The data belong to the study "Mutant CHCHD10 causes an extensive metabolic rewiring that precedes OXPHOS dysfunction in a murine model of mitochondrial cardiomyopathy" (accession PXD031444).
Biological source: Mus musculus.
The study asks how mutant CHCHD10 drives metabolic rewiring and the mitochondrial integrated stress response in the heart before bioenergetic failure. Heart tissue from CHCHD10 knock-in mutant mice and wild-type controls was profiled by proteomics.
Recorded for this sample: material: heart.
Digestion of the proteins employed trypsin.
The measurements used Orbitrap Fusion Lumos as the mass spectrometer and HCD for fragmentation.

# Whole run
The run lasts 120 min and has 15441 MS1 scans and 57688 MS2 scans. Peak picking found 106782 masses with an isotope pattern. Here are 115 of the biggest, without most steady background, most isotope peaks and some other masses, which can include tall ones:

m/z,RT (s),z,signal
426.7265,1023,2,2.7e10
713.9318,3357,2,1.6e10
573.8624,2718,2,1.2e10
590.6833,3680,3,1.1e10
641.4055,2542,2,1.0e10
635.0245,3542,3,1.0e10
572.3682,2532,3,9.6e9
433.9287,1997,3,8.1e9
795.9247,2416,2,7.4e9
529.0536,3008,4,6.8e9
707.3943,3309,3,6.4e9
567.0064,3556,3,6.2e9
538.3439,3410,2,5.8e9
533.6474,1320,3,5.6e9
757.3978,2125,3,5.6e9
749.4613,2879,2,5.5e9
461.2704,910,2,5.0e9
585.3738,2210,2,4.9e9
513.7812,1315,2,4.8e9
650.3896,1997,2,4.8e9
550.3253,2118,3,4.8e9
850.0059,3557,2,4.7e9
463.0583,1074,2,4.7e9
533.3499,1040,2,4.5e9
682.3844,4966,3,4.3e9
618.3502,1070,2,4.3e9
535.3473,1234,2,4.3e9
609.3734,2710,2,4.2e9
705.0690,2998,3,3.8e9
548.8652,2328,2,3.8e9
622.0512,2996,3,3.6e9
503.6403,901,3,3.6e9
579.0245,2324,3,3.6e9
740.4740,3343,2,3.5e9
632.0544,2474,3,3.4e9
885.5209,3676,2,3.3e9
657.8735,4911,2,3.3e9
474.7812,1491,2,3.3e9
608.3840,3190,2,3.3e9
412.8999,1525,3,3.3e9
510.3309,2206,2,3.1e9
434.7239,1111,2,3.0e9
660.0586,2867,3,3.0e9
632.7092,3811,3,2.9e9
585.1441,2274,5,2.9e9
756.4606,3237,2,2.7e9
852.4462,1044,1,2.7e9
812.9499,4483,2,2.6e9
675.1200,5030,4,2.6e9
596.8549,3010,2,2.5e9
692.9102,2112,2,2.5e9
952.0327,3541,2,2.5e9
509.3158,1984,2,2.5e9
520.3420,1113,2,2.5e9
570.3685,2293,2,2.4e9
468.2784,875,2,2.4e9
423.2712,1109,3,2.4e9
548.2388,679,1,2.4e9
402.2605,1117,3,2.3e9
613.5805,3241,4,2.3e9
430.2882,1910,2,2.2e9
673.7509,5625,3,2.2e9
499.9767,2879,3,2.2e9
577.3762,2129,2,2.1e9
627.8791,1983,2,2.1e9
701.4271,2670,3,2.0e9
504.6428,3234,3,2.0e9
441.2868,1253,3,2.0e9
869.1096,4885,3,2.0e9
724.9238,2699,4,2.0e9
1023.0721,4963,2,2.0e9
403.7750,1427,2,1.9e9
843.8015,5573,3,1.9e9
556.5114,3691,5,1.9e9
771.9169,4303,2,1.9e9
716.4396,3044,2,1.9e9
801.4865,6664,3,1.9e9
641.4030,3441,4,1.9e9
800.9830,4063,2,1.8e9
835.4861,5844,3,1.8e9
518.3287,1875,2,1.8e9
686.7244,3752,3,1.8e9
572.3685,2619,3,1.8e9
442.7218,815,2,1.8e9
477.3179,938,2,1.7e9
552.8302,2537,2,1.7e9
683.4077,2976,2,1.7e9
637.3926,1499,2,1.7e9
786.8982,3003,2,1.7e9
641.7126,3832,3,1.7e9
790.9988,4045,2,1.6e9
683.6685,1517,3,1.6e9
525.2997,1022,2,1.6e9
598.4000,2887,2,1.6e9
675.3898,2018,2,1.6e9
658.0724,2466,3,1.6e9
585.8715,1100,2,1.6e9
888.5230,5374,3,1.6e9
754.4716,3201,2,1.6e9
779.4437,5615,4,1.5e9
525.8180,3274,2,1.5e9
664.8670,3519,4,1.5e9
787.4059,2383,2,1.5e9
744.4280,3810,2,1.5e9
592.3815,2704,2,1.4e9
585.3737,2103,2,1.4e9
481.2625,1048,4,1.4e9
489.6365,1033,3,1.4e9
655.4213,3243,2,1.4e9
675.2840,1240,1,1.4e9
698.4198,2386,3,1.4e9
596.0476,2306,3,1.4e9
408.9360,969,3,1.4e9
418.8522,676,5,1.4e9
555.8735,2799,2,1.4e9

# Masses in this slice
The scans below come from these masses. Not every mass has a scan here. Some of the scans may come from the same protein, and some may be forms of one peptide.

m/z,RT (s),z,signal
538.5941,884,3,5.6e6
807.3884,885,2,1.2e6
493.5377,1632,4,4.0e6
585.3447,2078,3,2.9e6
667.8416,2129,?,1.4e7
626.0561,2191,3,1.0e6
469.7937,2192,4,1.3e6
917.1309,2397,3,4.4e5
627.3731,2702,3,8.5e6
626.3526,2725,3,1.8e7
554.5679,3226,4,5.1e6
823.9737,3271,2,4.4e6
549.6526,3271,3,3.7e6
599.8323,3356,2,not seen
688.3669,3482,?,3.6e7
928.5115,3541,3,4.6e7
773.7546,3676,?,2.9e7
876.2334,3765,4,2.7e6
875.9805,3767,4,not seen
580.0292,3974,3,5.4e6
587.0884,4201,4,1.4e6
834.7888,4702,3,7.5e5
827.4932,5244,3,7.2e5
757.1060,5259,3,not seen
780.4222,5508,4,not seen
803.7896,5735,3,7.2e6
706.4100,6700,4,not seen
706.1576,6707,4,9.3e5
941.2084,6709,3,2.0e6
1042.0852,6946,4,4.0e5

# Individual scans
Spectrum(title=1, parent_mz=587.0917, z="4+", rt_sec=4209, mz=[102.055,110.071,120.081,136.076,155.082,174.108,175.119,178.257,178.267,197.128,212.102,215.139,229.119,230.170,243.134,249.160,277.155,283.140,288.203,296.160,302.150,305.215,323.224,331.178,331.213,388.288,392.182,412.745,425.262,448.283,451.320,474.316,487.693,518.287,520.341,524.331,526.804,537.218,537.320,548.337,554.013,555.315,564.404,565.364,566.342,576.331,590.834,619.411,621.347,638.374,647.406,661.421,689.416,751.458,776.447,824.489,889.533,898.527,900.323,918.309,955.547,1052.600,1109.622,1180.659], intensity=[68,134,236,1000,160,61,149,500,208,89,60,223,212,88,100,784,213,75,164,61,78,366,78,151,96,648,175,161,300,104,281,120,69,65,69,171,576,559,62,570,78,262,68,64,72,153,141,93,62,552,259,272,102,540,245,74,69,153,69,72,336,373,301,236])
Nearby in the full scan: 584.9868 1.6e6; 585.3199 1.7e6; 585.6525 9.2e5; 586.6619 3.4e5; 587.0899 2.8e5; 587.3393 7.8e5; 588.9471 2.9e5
Rank 1: YIDK(tmtpro)VEIAGPGFINVHLR - very high, 99%
Protein: Arginine--tRNA ligase, cytoplasmic (Rars1, Q9D0I9)
Marked peaks:
ion	m/z
y1	175.119
y2	288.203
y3	425.262
y4	524.331
y5	638.374
y6	751.458
y7	898.527
y8	955.547
y10	1109.622
y10^2+	555.315
y11	1180.659
y11^2+	590.834
b2	277.155
b3	392.182
b4	824.489
b4^2+	412.745
b6	1052.600
b6^2+	526.804
y5-NH3	621.347
b6-NH3^2+	518.287
a2	249.160
GP internal	155.082
GPG internal	212.102
EI-CO internal	215.139
ID internal	229.119
EI internal	243.134
AGPG internal	283.140
PGF internal	302.150
DK(tmtpro)-CO internal	520.341
DK(tmtpro) internal	548.337
DK(tmtpro)V internal	647.406
IDK(tmtpro) internal	661.421
DK(tmtpro)VE internal	776.447
E immonium	102.055
H immonium	110.071
F immonium	120.081
Y immonium	136.076
tag ion	305.215

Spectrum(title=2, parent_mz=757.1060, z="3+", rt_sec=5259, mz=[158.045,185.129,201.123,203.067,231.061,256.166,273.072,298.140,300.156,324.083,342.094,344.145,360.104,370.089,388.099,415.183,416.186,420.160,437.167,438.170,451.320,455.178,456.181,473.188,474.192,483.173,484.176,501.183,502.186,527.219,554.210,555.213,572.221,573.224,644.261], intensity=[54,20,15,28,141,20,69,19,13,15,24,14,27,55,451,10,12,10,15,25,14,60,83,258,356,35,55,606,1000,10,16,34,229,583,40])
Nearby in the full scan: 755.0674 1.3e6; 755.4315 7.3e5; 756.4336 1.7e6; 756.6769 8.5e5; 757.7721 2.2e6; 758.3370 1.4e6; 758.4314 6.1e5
Rank 1: (tmtpro)-SDVINLTEQVQWVK(tmtpro) via the M+2 peak - low, 45%; else (tmtpro)-HLK(tmtpro)ASRHGYC(cam)K(tmtpro) - very low, 10%
The evidence is split between these peptides.
Protein: Leucyl-cystinyl aminopeptidase (Lnpep, Q8C129), if the peptide is right
Marked peaks, assuming the first:
ion	m/z
y1	451.320

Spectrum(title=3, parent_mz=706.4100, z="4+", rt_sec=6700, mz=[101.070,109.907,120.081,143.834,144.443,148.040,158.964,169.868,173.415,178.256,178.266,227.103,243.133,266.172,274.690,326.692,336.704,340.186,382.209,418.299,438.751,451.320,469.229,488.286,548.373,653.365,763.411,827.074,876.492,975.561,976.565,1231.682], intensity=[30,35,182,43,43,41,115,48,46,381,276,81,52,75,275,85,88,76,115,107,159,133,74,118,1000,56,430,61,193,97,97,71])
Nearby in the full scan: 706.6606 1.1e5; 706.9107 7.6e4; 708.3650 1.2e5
Rank 1: (tmtpro)-LGC(cam)QIVLTPELEGVEFALPK(tmtpro) via the M+1 peak - high, 90%
Protein: Ferredoxin-2, mitochondrial (Fdx2, Q9CPW2)
Marked peaks:
ion	m/z
y1	451.320
y2	548.373
y2^2+	274.690
b1	418.299
b4	763.411
b5	876.492
b6	975.561
PE internal	227.103
EL internal	243.133
PEL internal	340.186
PELE internal	469.229
Q immonium	101.070
F immonium	120.081
b6 iso1	976.565

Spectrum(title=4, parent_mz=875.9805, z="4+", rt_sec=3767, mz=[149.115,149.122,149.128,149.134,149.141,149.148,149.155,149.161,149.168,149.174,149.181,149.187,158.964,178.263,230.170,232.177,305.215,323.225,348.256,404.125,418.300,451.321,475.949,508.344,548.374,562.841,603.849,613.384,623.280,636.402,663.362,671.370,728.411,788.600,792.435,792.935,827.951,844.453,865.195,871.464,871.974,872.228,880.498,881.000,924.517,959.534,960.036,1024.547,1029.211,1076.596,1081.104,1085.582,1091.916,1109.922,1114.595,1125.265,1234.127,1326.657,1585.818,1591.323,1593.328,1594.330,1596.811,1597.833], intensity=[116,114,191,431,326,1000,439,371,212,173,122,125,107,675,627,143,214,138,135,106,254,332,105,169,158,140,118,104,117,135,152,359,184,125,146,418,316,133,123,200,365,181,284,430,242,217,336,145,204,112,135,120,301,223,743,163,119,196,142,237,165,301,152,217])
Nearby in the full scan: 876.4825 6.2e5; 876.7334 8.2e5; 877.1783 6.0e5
Rank 1: (tmtpro)-LK(tmtpro)NC(cam)GC(cam)LEASPSLEQLREENLK(tmtpro) - high, 90%
Protein: Arginine--tRNA ligase, cytoplasmic (Rars1, Q9D0I9)
Marked peaks:
ion	m/z
y1	451.321
y12^2+	880.498
y14^2+	959.534
b1	418.300
b4^2+	562.841
b6^2+	671.370
b8^2+	792.435
b9^2+	827.951
b10^2+	871.464
tag ion	305.215
y12^2+ iso1	881.000
y14^2+ iso1	960.036

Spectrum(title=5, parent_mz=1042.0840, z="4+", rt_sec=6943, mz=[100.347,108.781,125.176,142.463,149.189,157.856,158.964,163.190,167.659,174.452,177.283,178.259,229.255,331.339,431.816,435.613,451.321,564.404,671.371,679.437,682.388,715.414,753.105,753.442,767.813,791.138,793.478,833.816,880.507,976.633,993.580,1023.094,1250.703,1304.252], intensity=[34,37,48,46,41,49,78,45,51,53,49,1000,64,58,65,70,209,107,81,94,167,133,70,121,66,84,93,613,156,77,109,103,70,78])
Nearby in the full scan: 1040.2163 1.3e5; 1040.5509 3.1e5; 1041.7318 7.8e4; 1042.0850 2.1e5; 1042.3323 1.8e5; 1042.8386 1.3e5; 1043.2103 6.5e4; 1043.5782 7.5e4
Rank 1: (tmtpro)-MSVGDK(tmtpro)DK(tmtpro)GVDVIIEMLANENLSNDLK(tmtpro) via the M+1 peak - high, 85%
Protein: Quinone oxidoreductase (Cryz, P47199)
Marked peaks:
ion	m/z
y1	451.321
y2	564.404
y3	679.437
y4	793.478
y5	880.507
y6	993.580
b7^2+	671.371
b11^2+	1023.094
b11^3+	682.388
b12^3+	715.414
b13^3+	753.105
b15^3+	833.816
b13^3+ iso1	753.442

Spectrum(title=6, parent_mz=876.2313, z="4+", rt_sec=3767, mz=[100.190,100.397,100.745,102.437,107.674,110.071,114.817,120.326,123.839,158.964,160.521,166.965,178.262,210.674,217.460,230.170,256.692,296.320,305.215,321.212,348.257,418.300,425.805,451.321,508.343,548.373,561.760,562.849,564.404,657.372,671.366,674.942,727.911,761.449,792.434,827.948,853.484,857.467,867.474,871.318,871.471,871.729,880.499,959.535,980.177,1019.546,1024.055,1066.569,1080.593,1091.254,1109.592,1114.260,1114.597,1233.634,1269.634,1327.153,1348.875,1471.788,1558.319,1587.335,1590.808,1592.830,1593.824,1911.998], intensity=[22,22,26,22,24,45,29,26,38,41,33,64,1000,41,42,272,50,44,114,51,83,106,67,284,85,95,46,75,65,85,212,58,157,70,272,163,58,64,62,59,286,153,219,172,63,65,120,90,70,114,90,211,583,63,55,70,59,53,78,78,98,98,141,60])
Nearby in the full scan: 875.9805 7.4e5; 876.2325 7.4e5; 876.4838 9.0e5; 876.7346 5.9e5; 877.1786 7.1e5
Rank 1: (tmtpro)-LK(tmtpro)NC(cam)GC(cam)LEASPSLEQLREENLK(tmtpro) via the M+1 peak - high, 90%
Protein: Arginine--tRNA ligase, cytoplasmic (Rars1, Q9D0I9)
Marked peaks:
ion	m/z
y1	451.321
y2	564.404
y12^2+	880.499
y14^2+	959.535
y15^2+	1024.055
y16^2+	1080.593
b1	418.300
b2^2+	425.805
b4^2+	562.849
b6^2+	671.366
b7^2+	727.911
b8^2+	792.434
b9^2+	827.948
b10^2+	871.471
precursor-NH3^4+	871.729
tag ion	305.215

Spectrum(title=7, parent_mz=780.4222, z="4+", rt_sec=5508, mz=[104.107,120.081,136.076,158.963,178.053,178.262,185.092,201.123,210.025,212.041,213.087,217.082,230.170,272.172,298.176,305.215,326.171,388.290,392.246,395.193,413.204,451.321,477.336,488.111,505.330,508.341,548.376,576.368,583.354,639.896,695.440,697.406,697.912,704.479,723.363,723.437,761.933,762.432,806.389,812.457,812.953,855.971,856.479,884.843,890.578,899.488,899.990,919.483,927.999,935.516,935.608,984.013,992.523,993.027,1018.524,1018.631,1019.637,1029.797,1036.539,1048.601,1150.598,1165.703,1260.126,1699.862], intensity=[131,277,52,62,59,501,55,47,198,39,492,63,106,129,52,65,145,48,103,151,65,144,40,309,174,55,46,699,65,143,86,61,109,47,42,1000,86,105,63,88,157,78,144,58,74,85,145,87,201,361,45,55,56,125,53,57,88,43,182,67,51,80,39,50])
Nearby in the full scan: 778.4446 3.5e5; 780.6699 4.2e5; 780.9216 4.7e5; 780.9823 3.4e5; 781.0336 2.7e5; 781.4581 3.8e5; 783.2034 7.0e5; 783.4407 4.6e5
Rank 1: (tmtpro)-SLAFPDLSEGSSTEDLFQSVK(tmtpro)PR - very high, 99%
Protein: WASH complex subunit 2 (Washc2, Q6PGL7)
Marked peaks:
ion	m/z
y2	272.172
y3	704.479
y5	890.578
y6	1018.631
y7	1165.703
y7^2+	583.354
y8^2+	639.896
y9^2+	697.406
y10^2+	761.933
y11^2+	812.457
y12^2+	855.971
y13^2+	899.488
y14^2+	927.999
y15^2+	992.523
b1	392.246
b2	505.330
b3	576.368
b4	723.437
b6	935.516
b7	1048.601
y14-NH3^2+	919.483
y15-NH3^2+	984.013
a2	477.336
a3	548.376
a4	695.440
PD-CO internal	185.092
LS internal	201.123
PD internal	213.087
SE internal	217.082
PDL internal	326.171
PDLS internal	413.204
F immonium	120.081
tag ion	305.215
y10^2+ iso1	762.432
y11^2+ iso1	812.953
y12^2+ iso1	856.479
y13^2+ iso1	899.990
y15^2+ iso1	993.027

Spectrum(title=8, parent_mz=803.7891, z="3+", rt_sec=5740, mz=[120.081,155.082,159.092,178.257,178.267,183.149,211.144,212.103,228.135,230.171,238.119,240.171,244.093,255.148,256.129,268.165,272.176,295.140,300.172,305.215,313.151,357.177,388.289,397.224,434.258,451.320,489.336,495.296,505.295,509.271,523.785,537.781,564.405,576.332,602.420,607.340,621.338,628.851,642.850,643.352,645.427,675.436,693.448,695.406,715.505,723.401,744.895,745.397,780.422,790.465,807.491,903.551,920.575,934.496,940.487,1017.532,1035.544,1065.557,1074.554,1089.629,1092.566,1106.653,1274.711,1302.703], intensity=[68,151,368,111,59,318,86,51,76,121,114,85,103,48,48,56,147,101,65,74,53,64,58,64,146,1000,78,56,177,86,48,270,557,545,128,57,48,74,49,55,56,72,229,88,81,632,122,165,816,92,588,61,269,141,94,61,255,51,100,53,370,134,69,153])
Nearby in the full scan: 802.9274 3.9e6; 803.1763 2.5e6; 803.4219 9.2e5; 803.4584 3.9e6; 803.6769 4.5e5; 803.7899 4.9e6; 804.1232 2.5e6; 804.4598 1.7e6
Rank 1: unassigned
Several fragments fit a peptide of similar m/z: (tmtpro)-EAAFGPGTGPIWLNEIK(tmtpro) (3+, m/z 803.46): y1 451.320, b2 505.295, y2 564.405, b3 576.332, y3 693.448, b4 723.401, b5 780.422, y4 807.491, y5 920.575, b7 934.496, b8 1035.544, b9 1092.566, y6 1106.653, b11 1302.703

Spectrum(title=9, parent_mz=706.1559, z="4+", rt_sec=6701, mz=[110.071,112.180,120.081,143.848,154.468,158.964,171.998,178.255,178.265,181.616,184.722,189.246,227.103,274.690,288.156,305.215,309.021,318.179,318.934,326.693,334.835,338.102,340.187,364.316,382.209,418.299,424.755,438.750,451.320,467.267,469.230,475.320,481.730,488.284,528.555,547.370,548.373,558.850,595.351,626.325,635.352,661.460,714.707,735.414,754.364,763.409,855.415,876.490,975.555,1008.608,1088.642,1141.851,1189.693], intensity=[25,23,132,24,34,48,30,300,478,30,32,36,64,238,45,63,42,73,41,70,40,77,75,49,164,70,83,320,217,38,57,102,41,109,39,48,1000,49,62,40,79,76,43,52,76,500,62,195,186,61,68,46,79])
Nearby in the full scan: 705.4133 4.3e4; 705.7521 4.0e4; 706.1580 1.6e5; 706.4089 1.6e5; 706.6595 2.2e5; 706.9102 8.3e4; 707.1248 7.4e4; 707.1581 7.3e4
Rank 1: (tmtpro)-LGC(cam)QIVLTPELEGVEFALPK(tmtpro) - very high, 99%
Protein: Ferredoxin-2, mitochondrial (Fdx2, Q9CPW2)
Marked peaks:
ion	m/z
y1	451.320
y2	548.373
y2^2+	274.690
y3	661.460
y6	1008.608
b1	418.299
b2	475.320
b3	635.352
b4	763.409
b5	876.490
b6	975.555
b7	1088.642
b8	1189.693
a4	735.414
PE internal	227.103
PEL internal	340.187
PELE internal	469.230
F immonium	120.081
tag ion	305.215

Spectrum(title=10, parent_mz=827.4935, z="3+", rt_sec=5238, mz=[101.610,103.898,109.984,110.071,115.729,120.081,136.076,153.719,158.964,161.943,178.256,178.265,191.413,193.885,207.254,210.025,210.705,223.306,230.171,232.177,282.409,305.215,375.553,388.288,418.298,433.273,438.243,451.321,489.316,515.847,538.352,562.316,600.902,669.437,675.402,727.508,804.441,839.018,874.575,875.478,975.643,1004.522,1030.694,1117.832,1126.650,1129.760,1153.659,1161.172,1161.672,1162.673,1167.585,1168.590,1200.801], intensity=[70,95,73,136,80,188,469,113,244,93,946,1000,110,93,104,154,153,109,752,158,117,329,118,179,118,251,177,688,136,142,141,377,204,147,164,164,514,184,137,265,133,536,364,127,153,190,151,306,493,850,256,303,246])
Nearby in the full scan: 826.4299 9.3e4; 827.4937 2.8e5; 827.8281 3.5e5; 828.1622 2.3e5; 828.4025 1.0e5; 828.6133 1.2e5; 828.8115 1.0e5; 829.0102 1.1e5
Rank 1: (tmtpro)-QELEAEYLAVFK(tmtpro)K(tmtpro) - very high, 99%
Protein: Sorting nexin-5 (Snx5, Q9D8U8)
Marked peaks:
ion	m/z
y1	451.321
y3	1030.694
y3^2+	515.847
y4	1129.760
y5	1200.801
y5^2+	600.902
y9^2+	839.018
b1	433.273
b2	562.316
b3	675.402
b4	804.441
b5	875.478
b6	1004.522
b7	1167.585
F immonium	120.081
Y immonium	136.076
tag ion	305.215
b7 iso1	1168.590

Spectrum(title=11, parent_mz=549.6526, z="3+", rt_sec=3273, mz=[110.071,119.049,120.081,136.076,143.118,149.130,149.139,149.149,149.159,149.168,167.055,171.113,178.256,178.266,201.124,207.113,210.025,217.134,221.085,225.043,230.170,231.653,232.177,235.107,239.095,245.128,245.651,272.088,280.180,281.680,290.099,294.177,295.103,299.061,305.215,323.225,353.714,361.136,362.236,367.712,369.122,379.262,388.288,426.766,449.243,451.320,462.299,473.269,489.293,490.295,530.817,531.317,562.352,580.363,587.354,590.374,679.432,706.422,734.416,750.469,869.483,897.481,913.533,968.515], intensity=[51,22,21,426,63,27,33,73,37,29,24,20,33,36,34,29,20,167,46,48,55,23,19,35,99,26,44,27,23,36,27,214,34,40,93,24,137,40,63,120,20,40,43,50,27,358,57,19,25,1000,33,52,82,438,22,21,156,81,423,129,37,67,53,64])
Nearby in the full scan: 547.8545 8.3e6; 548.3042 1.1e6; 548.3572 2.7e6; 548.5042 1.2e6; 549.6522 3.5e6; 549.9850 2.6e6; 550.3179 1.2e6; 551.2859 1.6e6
Rank 1: (tmtpro)-GQPFYAVEK(tmtpro) - very high, 99%
Protein: Lipoma-preferred partner homolog (Lpp, Q8BFW7)
Marked peaks:
ion	m/z
y1	451.320
y2	580.363
y3	679.432
y4	750.469
y5	913.533
b1	362.236
b2	490.295
b4	734.416
b5	897.481
b6	968.515
y2-H2O	562.352
y2-H2O^2+	281.680
b2-NH3	473.269
a2	462.299
a4	706.422
a5	869.483
AV-CO internal	143.118
AV internal	171.113
YA-CO internal	207.113
PF-CO internal	217.134
YA internal	235.107
PF internal	245.128
F immonium	120.081
Y immonium	136.076
tag ion	305.215

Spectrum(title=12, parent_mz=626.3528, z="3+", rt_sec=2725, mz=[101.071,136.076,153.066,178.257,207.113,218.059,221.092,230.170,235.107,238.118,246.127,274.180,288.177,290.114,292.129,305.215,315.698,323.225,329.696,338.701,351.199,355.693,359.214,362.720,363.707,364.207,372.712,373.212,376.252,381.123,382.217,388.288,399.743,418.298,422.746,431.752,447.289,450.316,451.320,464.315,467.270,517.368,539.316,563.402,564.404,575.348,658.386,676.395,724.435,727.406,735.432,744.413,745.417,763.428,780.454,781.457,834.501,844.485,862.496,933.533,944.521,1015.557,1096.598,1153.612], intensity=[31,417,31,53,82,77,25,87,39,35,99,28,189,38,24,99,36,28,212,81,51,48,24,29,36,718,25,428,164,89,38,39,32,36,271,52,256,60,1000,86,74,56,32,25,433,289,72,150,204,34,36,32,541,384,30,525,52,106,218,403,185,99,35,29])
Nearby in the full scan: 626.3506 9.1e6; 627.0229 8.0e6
Rank 1: (tmtpro)-AAQTSVAYGC(cam)IK(tmtpro) - very high, 99%
Protein: Arginine--tRNA ligase, cytoplasmic (Rars1, Q9D0I9)
Marked peaks:
ion	m/z
y1	451.320
y2	564.404
y3	724.435
y3^2+	362.720
y4	781.457
y5	944.521
y6	1015.557
b1	376.252
b2	447.289
b3	575.348
b4	676.395
b5	763.428
b6	862.496
b7	933.533
b8	1096.598
b9	1153.612
b4-H2O	658.386
b5-H2O	745.417
b6-H2O	844.485
a5	735.432
a6	834.501
AY-CO internal	207.113
GC(cam) internal	218.059
YG internal	221.092
AY internal	235.107
AYG internal	292.129
YGC(cam) internal	381.123
Q immonium	101.071
Y immonium	136.076
tag ion	305.215

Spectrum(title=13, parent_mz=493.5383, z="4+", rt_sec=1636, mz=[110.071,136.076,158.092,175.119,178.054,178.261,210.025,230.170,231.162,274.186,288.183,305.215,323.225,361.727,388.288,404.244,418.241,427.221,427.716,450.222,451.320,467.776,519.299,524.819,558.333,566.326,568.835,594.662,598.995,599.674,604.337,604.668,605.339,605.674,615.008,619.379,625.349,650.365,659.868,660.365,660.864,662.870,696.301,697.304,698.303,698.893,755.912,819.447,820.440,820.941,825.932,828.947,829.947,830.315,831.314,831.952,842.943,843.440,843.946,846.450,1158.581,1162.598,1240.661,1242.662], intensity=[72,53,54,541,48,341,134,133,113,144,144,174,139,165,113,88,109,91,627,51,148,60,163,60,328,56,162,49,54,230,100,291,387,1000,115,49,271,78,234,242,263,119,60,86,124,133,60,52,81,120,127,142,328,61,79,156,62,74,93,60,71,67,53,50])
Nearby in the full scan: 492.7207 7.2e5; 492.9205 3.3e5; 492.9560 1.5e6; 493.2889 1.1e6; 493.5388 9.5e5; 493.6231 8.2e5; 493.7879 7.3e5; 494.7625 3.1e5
Rank 1: (tmtpro)-RNPYVLSDK(tmtpro)DR - very high, 99%
Protein: Leucyl-cystinyl aminopeptidase (Lnpep, Q8C129)
Marked peaks:
ion	m/z
y1	175.119
y3^2+	361.727
y6^2+	519.299
y7^2+	568.835
y8^2+	650.365
y9^2+	698.893
y10^2+	755.912
b1^2+	231.162
b2^2+	288.183
b4^2+	418.241
b5^2+	467.776
b8^2+	625.349
b10^3+	599.674
y1-NH3	158.092
b2-NH3	558.333
Y immonium	136.076
tag ion	305.215

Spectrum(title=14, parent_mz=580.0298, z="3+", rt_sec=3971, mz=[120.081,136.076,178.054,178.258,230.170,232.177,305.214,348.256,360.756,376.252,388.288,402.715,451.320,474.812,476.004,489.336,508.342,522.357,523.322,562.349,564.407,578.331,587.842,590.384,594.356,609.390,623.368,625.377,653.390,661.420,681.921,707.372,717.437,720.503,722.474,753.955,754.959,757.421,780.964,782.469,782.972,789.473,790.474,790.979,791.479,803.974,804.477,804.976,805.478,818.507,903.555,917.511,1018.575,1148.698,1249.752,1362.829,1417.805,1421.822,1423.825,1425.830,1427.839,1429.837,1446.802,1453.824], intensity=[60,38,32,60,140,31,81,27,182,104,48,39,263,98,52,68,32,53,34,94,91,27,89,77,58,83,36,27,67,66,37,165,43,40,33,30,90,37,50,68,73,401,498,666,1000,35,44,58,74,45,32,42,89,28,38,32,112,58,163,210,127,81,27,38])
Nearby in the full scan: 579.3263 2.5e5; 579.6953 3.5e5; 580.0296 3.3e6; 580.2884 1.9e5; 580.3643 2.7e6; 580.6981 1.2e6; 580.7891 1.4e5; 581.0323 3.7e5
Rank 1: (tmtpro)-ALTAEIDRLK(tmtpro) - very high, 99%
Protein: Arginine--tRNA ligase, cytoplasmic (Rars1, Q9D0I9)
Marked peaks:
ion	m/z
y1	451.320
y2	564.407
y3	720.503
y3^2+	360.756
y5^2+	474.812
y7	1148.698
y8	1249.752
y8^2+	625.377
y9	1362.829
y9^2+	681.921
b1	376.252
b2	489.336
b3	590.384
b4	661.420
b6	903.555
b7	1018.575
b8^2+	587.842
y4-NH3	818.507
a1	348.256
tag ion	305.214
Probably mixed in: (tmtpro)-AAMEPIVISAK(tmtpro) (3+, m/z 580.02): y2 522.357, b3 578.331, y3 609.390, b4 707.372, y4 722.474, b6 917.511

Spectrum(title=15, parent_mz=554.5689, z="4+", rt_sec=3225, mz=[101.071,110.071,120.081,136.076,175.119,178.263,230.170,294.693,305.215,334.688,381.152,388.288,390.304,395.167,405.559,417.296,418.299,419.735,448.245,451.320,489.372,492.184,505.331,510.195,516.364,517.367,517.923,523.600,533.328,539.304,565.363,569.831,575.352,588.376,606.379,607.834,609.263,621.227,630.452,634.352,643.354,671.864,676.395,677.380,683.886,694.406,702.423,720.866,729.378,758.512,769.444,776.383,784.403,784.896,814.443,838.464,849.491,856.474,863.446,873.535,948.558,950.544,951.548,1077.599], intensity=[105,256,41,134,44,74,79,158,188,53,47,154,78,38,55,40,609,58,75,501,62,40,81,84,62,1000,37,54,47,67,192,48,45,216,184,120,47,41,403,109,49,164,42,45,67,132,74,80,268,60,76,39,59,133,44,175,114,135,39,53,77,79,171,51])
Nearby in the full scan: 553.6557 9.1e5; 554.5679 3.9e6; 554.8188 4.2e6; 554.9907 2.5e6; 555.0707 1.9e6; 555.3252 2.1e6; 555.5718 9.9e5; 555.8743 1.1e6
Rank 1: (tmtpro)-LVLQN(deam)GAHEVFNHK(tmtpro) - very high, 99%
Protein: Quinone oxidoreductase (Cryz, P47199)
Marked peaks:
ion	m/z
y1	451.320
y2	588.376
y2^2+	294.693
y3	702.423
y4	849.491
y5	948.558
y6	1077.599
y6^2+	539.304
y7^2+	607.834
y7^3+	405.559
y8^2+	643.354
y9^2+	671.864
y9^3+	448.245
y10^2+	729.378
b1	418.299
b2	517.367
b3	630.452
b4	758.512
b5	873.535
b8^2+	569.831
b9^2+	634.352
b10^2+	683.886
b12^2+	814.443
y10-NH3^2+	720.866
y11-H2O^2+	784.403
y11-NH3^2+	784.896
a1	390.304
a2	489.372
N(deam)GAH internal	381.152
GAHE internal	395.167
Q immonium	101.071
H immonium	110.071
F immonium	120.081
tag ion	305.215

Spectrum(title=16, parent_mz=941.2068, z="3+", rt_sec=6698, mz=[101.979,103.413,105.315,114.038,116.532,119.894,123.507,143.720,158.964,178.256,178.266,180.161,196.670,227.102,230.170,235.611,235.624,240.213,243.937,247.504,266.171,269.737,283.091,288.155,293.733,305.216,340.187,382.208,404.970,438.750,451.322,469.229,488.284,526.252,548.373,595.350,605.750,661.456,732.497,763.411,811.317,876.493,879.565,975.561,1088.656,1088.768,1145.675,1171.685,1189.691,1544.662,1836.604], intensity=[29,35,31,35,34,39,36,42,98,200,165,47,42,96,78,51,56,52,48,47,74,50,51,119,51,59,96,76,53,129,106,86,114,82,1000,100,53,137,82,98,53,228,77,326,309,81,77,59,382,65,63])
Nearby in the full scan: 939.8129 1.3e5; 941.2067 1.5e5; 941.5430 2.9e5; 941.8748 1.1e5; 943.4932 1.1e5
The same neutral mass as scan 9, in a different charge state and at about the same time. Shared peaks include that scan's b4, b5, b6, b7, b8, y1, y2 and y3.
Rank 1: (tmtpro)-LGC(cam)QIVLTPELEGVEFALPK(tmtpro) - very high, 99%
Protein: Ferredoxin-2, mitochondrial (Fdx2, Q9CPW2)
Marked peaks:
ion	m/z
y1	451.322
y2	548.373
y3	661.456
y4	732.497
y5	879.565
b4	763.411
b5	876.493
b6	975.561
b7	1088.656
b8	1189.691
b8-H2O	1171.685
PE internal	227.102
PEL internal	340.187
PELE internal	469.229
PELEG internal	526.252
tag ion	305.216

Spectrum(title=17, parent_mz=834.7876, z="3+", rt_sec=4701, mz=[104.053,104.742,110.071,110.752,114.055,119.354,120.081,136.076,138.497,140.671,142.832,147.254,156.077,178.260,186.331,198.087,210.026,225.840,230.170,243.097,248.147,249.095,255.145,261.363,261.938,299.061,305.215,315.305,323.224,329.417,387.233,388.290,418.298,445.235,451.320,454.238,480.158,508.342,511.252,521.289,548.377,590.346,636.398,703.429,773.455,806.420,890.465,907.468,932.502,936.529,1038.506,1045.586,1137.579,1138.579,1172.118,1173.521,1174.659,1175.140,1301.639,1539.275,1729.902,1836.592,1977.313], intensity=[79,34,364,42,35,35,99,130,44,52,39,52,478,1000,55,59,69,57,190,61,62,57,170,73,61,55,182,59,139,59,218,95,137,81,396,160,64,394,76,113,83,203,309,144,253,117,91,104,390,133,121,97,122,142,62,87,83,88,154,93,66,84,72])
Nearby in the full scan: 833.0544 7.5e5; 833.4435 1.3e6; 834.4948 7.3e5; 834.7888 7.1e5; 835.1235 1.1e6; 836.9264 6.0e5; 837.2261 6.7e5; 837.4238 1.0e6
Rank 1: (tmtpro)-LGDLGGDISSVTFYHQGK(tmtpro) - very high, 99%
Protein: Disintegrin and metalloproteinase domain-containing protein 11 (Adam11, Q9R1V4)
Marked peaks:
ion	m/z
y1	451.320
y2	508.342
y3	636.398
y4	773.455
y4^2+	387.233
y5	936.529
b1	418.298
b3	590.346
b4	703.429
b7	932.502
b8	1045.586
b14	1729.902
VTFY internal	511.252
H immonium	110.071
F immonium	120.081
Y immonium	136.076
tag ion	305.215

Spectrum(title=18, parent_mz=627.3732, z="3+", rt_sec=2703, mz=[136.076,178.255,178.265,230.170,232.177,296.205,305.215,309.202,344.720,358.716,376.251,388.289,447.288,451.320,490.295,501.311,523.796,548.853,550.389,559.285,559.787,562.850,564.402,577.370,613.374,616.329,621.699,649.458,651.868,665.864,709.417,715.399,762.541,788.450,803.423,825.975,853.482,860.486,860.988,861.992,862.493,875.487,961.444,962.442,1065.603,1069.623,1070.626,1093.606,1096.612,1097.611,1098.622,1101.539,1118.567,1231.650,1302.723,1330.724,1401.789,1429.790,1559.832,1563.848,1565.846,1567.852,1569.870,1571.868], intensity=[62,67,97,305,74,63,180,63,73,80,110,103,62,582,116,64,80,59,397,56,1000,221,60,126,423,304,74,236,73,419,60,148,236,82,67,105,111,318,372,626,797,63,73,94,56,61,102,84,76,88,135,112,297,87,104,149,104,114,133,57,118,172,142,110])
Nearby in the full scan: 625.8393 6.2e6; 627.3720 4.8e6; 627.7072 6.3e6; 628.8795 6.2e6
Rank 1: (tmtpro)-GRWQGNDIVVK(tmtpro) - high, 90%
Protein: Scaffold protein ILK (Ilk, O55222)
Marked peaks:
ion	m/z
y1	451.320
y2	550.389
y3	649.458
y4	762.541
b7	1118.567
b7^2+	559.787
b8	1231.650
b8^2+	616.329
b9	1330.724
b9^2+	665.864
b10	1429.790
b10^2+	715.399
b2-NH3	501.311
b7-NH3	1101.539
a9	1302.723
a10	1401.789
precursor-NH3^3+	621.699
tag ion	305.215

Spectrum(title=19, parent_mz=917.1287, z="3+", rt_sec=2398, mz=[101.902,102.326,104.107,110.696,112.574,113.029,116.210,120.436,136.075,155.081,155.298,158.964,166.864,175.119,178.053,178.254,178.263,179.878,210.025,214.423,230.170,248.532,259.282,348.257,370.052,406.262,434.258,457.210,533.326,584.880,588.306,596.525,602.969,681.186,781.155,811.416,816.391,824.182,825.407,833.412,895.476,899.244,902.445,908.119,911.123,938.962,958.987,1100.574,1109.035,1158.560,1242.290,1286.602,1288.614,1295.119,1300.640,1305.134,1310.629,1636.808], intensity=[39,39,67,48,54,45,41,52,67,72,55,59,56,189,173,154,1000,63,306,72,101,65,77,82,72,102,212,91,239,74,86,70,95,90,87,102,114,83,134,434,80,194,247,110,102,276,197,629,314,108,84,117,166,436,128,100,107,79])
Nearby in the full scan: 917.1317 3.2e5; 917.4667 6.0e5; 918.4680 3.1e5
Rank 1: (tmtpro)-EVPGADRYQEAEPGIPGSTTSQR - high, 90%
Protein: Splicing regulator ARVCF (Arvcf, P98203)
Marked peaks:
ion	m/z
y1	175.119
y8	833.412
y11	1100.574
y13	1300.640
y17^2+	938.962
y21^2+	1109.035
y22^2+	1158.560
b1	434.258
b2	533.326
b12^2+	825.407
b14^2+	902.445
b15^2+	958.987
y8-NH3	816.391
b8-NH3^2+	588.306
a1	406.262
precursor-H2O^3+	911.123
PG internal	155.081
Y immonium	136.075

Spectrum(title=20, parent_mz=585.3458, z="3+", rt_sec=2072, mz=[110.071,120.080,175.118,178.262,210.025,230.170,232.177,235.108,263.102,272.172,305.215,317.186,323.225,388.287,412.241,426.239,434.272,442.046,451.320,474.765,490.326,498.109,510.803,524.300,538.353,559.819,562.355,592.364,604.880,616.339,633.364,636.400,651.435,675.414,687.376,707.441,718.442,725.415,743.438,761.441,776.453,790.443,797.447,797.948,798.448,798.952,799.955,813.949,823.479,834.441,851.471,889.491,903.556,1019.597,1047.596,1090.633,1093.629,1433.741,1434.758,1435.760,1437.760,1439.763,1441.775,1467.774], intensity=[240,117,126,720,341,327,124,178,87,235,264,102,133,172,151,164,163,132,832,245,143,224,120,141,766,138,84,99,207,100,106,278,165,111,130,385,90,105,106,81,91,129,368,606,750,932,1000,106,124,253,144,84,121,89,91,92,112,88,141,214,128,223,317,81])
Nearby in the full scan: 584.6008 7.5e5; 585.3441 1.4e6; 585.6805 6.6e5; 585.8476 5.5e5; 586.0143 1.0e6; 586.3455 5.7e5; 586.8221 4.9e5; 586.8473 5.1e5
Rank 1: (tmtpro)-GRDAFPVAGQK(tmtpro) - very high, 99%
Protein: UV excision repair protein RAD23 homolog A (Rad23a, P54726)
Marked peaks:
ion	m/z
y1	451.320
y3	636.400
y4	707.441
y6	903.556
b3	633.364
b3^2+	317.186
b5	851.471
b5^2+	426.239
b6^2+	474.765
b7	1047.596
b7^2+	524.300
b8^2+	559.819
y2-NH3	562.355
b3-NH3	616.339
b4-NH3	687.376
b5-NH3	834.441
a5	823.479
a7	1019.597
F immonium	120.080
tag ion	305.215

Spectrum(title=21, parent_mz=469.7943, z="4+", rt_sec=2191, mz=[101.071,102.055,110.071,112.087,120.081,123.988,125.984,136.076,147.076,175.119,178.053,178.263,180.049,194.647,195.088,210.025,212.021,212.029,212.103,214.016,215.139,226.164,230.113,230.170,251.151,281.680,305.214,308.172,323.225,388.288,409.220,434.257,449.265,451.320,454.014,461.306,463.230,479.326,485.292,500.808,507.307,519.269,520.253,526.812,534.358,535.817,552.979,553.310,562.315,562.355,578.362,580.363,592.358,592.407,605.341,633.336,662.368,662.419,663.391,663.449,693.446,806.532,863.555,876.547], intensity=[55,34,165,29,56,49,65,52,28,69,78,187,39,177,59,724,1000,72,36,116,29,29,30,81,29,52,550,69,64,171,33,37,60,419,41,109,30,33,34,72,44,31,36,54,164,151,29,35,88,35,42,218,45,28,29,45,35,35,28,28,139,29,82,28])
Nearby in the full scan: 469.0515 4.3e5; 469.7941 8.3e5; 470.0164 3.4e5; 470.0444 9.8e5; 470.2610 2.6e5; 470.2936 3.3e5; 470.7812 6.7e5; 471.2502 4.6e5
Rank 1: TK(tmtpro)QTIHGILEK(tmtpro) - very high, 99%
Protein: Fructose-2,6-bisphosphatase TIGAR (Tigar, Q8BZA9)
Marked peaks:
ion	m/z
y1	451.320
y1^2+	226.164
y2	580.363
y3	693.446
y4	806.532
y5	863.555
y6^2+	500.808
b2	534.358
b3	662.419
b5	876.547
b6^2+	507.307
b7^2+	535.817
b8^2+	592.358
y2-H2O	562.355
y2-H2O^2+	281.680
y9-NH3^2+	663.391
b7-H2O^2+	526.812
IHG internal	308.172
TIHG internal	409.220
Q immonium	101.071
E immonium	102.055
H immonium	110.071
tag ion	305.214

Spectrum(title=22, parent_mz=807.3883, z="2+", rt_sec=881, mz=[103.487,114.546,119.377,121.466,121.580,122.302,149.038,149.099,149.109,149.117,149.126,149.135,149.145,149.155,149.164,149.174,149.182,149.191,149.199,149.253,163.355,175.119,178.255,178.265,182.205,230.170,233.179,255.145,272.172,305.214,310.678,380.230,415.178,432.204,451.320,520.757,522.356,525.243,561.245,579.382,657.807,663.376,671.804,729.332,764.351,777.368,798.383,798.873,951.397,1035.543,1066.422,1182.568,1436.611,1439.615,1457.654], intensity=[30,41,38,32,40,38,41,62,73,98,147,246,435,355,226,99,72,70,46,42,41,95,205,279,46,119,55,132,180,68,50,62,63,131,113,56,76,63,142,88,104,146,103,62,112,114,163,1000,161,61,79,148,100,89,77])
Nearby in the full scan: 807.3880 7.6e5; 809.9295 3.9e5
Rank 1: (tmtpro)-SRDFNEEC(cam)PR - very high, 99%
Protein: Scaffold protein ILK (Ilk, O55222)
Marked peaks:
ion	m/z
y1	175.119
y2	272.172
y3	432.204
y4	561.245
y7	951.397
y8	1066.422
b3	663.376
b7	1182.568
b8^2+	671.804
y2-NH3	255.145
y3-NH3	415.178
precursor-H2O^2+	798.383
precursor-NH3^2+	798.873
tag ion	305.214

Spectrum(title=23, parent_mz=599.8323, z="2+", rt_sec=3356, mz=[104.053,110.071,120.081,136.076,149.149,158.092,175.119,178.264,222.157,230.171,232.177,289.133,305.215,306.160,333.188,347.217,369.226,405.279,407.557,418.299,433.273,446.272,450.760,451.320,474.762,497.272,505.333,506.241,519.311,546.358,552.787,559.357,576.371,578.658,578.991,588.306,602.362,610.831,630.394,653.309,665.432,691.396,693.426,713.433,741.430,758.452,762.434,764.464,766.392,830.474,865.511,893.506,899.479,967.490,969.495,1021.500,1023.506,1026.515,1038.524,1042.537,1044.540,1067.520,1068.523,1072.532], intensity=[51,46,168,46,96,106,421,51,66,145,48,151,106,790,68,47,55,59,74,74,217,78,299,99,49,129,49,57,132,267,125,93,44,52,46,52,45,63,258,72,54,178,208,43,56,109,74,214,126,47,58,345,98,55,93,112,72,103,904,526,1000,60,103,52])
Rank 1: (tmtpro)-QLFAEMR - very high, 99%
Protein: Dystrobrevin alpha (Dtna, Q9D2N4)
Marked peaks:
ion	m/z
y1	175.119
y2	306.160
y4	506.241
y5	653.309
y6	766.392
b1	433.273
b2	546.358
b3	693.426
b4	764.464
b5	893.506
y1-NH3	158.092
y2-NH3	289.133
a1	405.279
a3	665.432
a5	865.511
M immonium	104.053
F immonium	120.081
tag ion	305.215

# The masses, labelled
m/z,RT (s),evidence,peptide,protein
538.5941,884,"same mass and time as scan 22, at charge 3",(tmtpro)-SRDFNEEC(cam)PR,Ilk
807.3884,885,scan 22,(tmtpro)-SRDFNEEC(cam)PR,Ilk
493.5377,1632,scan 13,(tmtpro)-RNPYVLSDK(tmtpro)DR,Lnpep
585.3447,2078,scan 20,(tmtpro)-GRDAFPVAGQK(tmtpro),Rad23a
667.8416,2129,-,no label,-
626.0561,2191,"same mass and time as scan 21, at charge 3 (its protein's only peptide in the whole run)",TK(tmtpro)QTIHGILEK(tmtpro),Tigar (rests on one peptide)
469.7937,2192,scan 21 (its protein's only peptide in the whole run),TK(tmtpro)QTIHGILEK(tmtpro),Tigar (rests on one peptide)
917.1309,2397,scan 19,(tmtpro)-EVPGADRYQEAEPGIPGSTTSQR,Arvcf
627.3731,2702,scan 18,(tmtpro)-GRWQGNDIVVK(tmtpro),Ilk
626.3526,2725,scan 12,(tmtpro)-AAQTSVAYGC(cam)IK(tmtpro),Rars1
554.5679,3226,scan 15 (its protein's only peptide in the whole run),(tmtpro)-LVLQN(deam)GAHEVFNHK(tmtpro),Cryz (rests on one peptide)
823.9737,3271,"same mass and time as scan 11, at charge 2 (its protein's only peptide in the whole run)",(tmtpro)-GQPFYAVEK(tmtpro),Lpp (rests on one peptide)
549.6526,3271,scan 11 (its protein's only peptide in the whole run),(tmtpro)-GQPFYAVEK(tmtpro),Lpp (rests on one peptide)
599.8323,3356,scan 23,(tmtpro)-QLFAEMR,Dtna
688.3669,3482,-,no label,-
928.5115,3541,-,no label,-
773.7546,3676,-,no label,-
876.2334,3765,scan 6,(tmtpro)-LK(tmtpro)NC(cam)GC(cam)LEASPSLEQLREENLK(tmtpro) via the M+1 peak,Rars1
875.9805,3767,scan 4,(tmtpro)-LK(tmtpro)NC(cam)GC(cam)LEASPSLEQLREENLK(tmtpro),Rars1
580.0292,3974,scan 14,(tmtpro)-ALTAEIDRLK(tmtpro),Rars1
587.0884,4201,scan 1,YIDK(tmtpro)VEIAGPGFINVHLR,Rars1
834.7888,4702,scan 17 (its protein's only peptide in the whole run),(tmtpro)-LGDLGGDISSVTFYHQGK(tmtpro),Adam11 (rests on one peptide)
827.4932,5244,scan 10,(tmtpro)-QELEAEYLAVFK(tmtpro)K(tmtpro),Snx5
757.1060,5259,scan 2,(tmtpro)-SDVINLTEQVQWVK(tmtpro) via the M+2 peak (only a guess),"Lnpep, if the peptide is right"
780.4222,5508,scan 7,(tmtpro)-SLAFPDLSEGSSTEDLFQSVK(tmtpro)PR,Washc2
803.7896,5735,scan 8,no label,-
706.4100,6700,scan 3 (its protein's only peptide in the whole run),(tmtpro)-LGC(cam)QIVLTPELEGVEFALPK(tmtpro) via the M+1 peak,Fdx2 (rests on one peptide)
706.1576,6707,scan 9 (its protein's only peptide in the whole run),(tmtpro)-LGC(cam)QIVLTPELEGVEFALPK(tmtpro),Fdx2 (rests on one peptide)
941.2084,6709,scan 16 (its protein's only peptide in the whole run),(tmtpro)-LGC(cam)QIVLTPELEGVEFALPK(tmtpro),Fdx2 (rests on one peptide)
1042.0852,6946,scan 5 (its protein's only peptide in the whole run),(tmtpro)-MSVGDK(tmtpro)DK(tmtpro)GVDVIIEMLANENLSNDLK(tmtpro) via the M+1 peak,Cryz (rests on one peptide)

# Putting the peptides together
- Scans 1, 4, 6, 12 and 14: 4 peptides of Arginine--tRNA ligase, cytoplasmic (Rars1, Q9D0I9). These scans cover residues 21-50, 150-167 and 493-504 of its 660 residues.
- Scans 5 and 15: 2 peptides of Quinone oxidoreductase (Cryz, P47199). These scans cover residues 188-201 and 211-237 of its 331 residues.
- Scans 18 and 22: 2 peptides of Scaffold protein ILK (Ilk, O55222). These scans cover residues 210-220 and 232-241 of its 452 residues.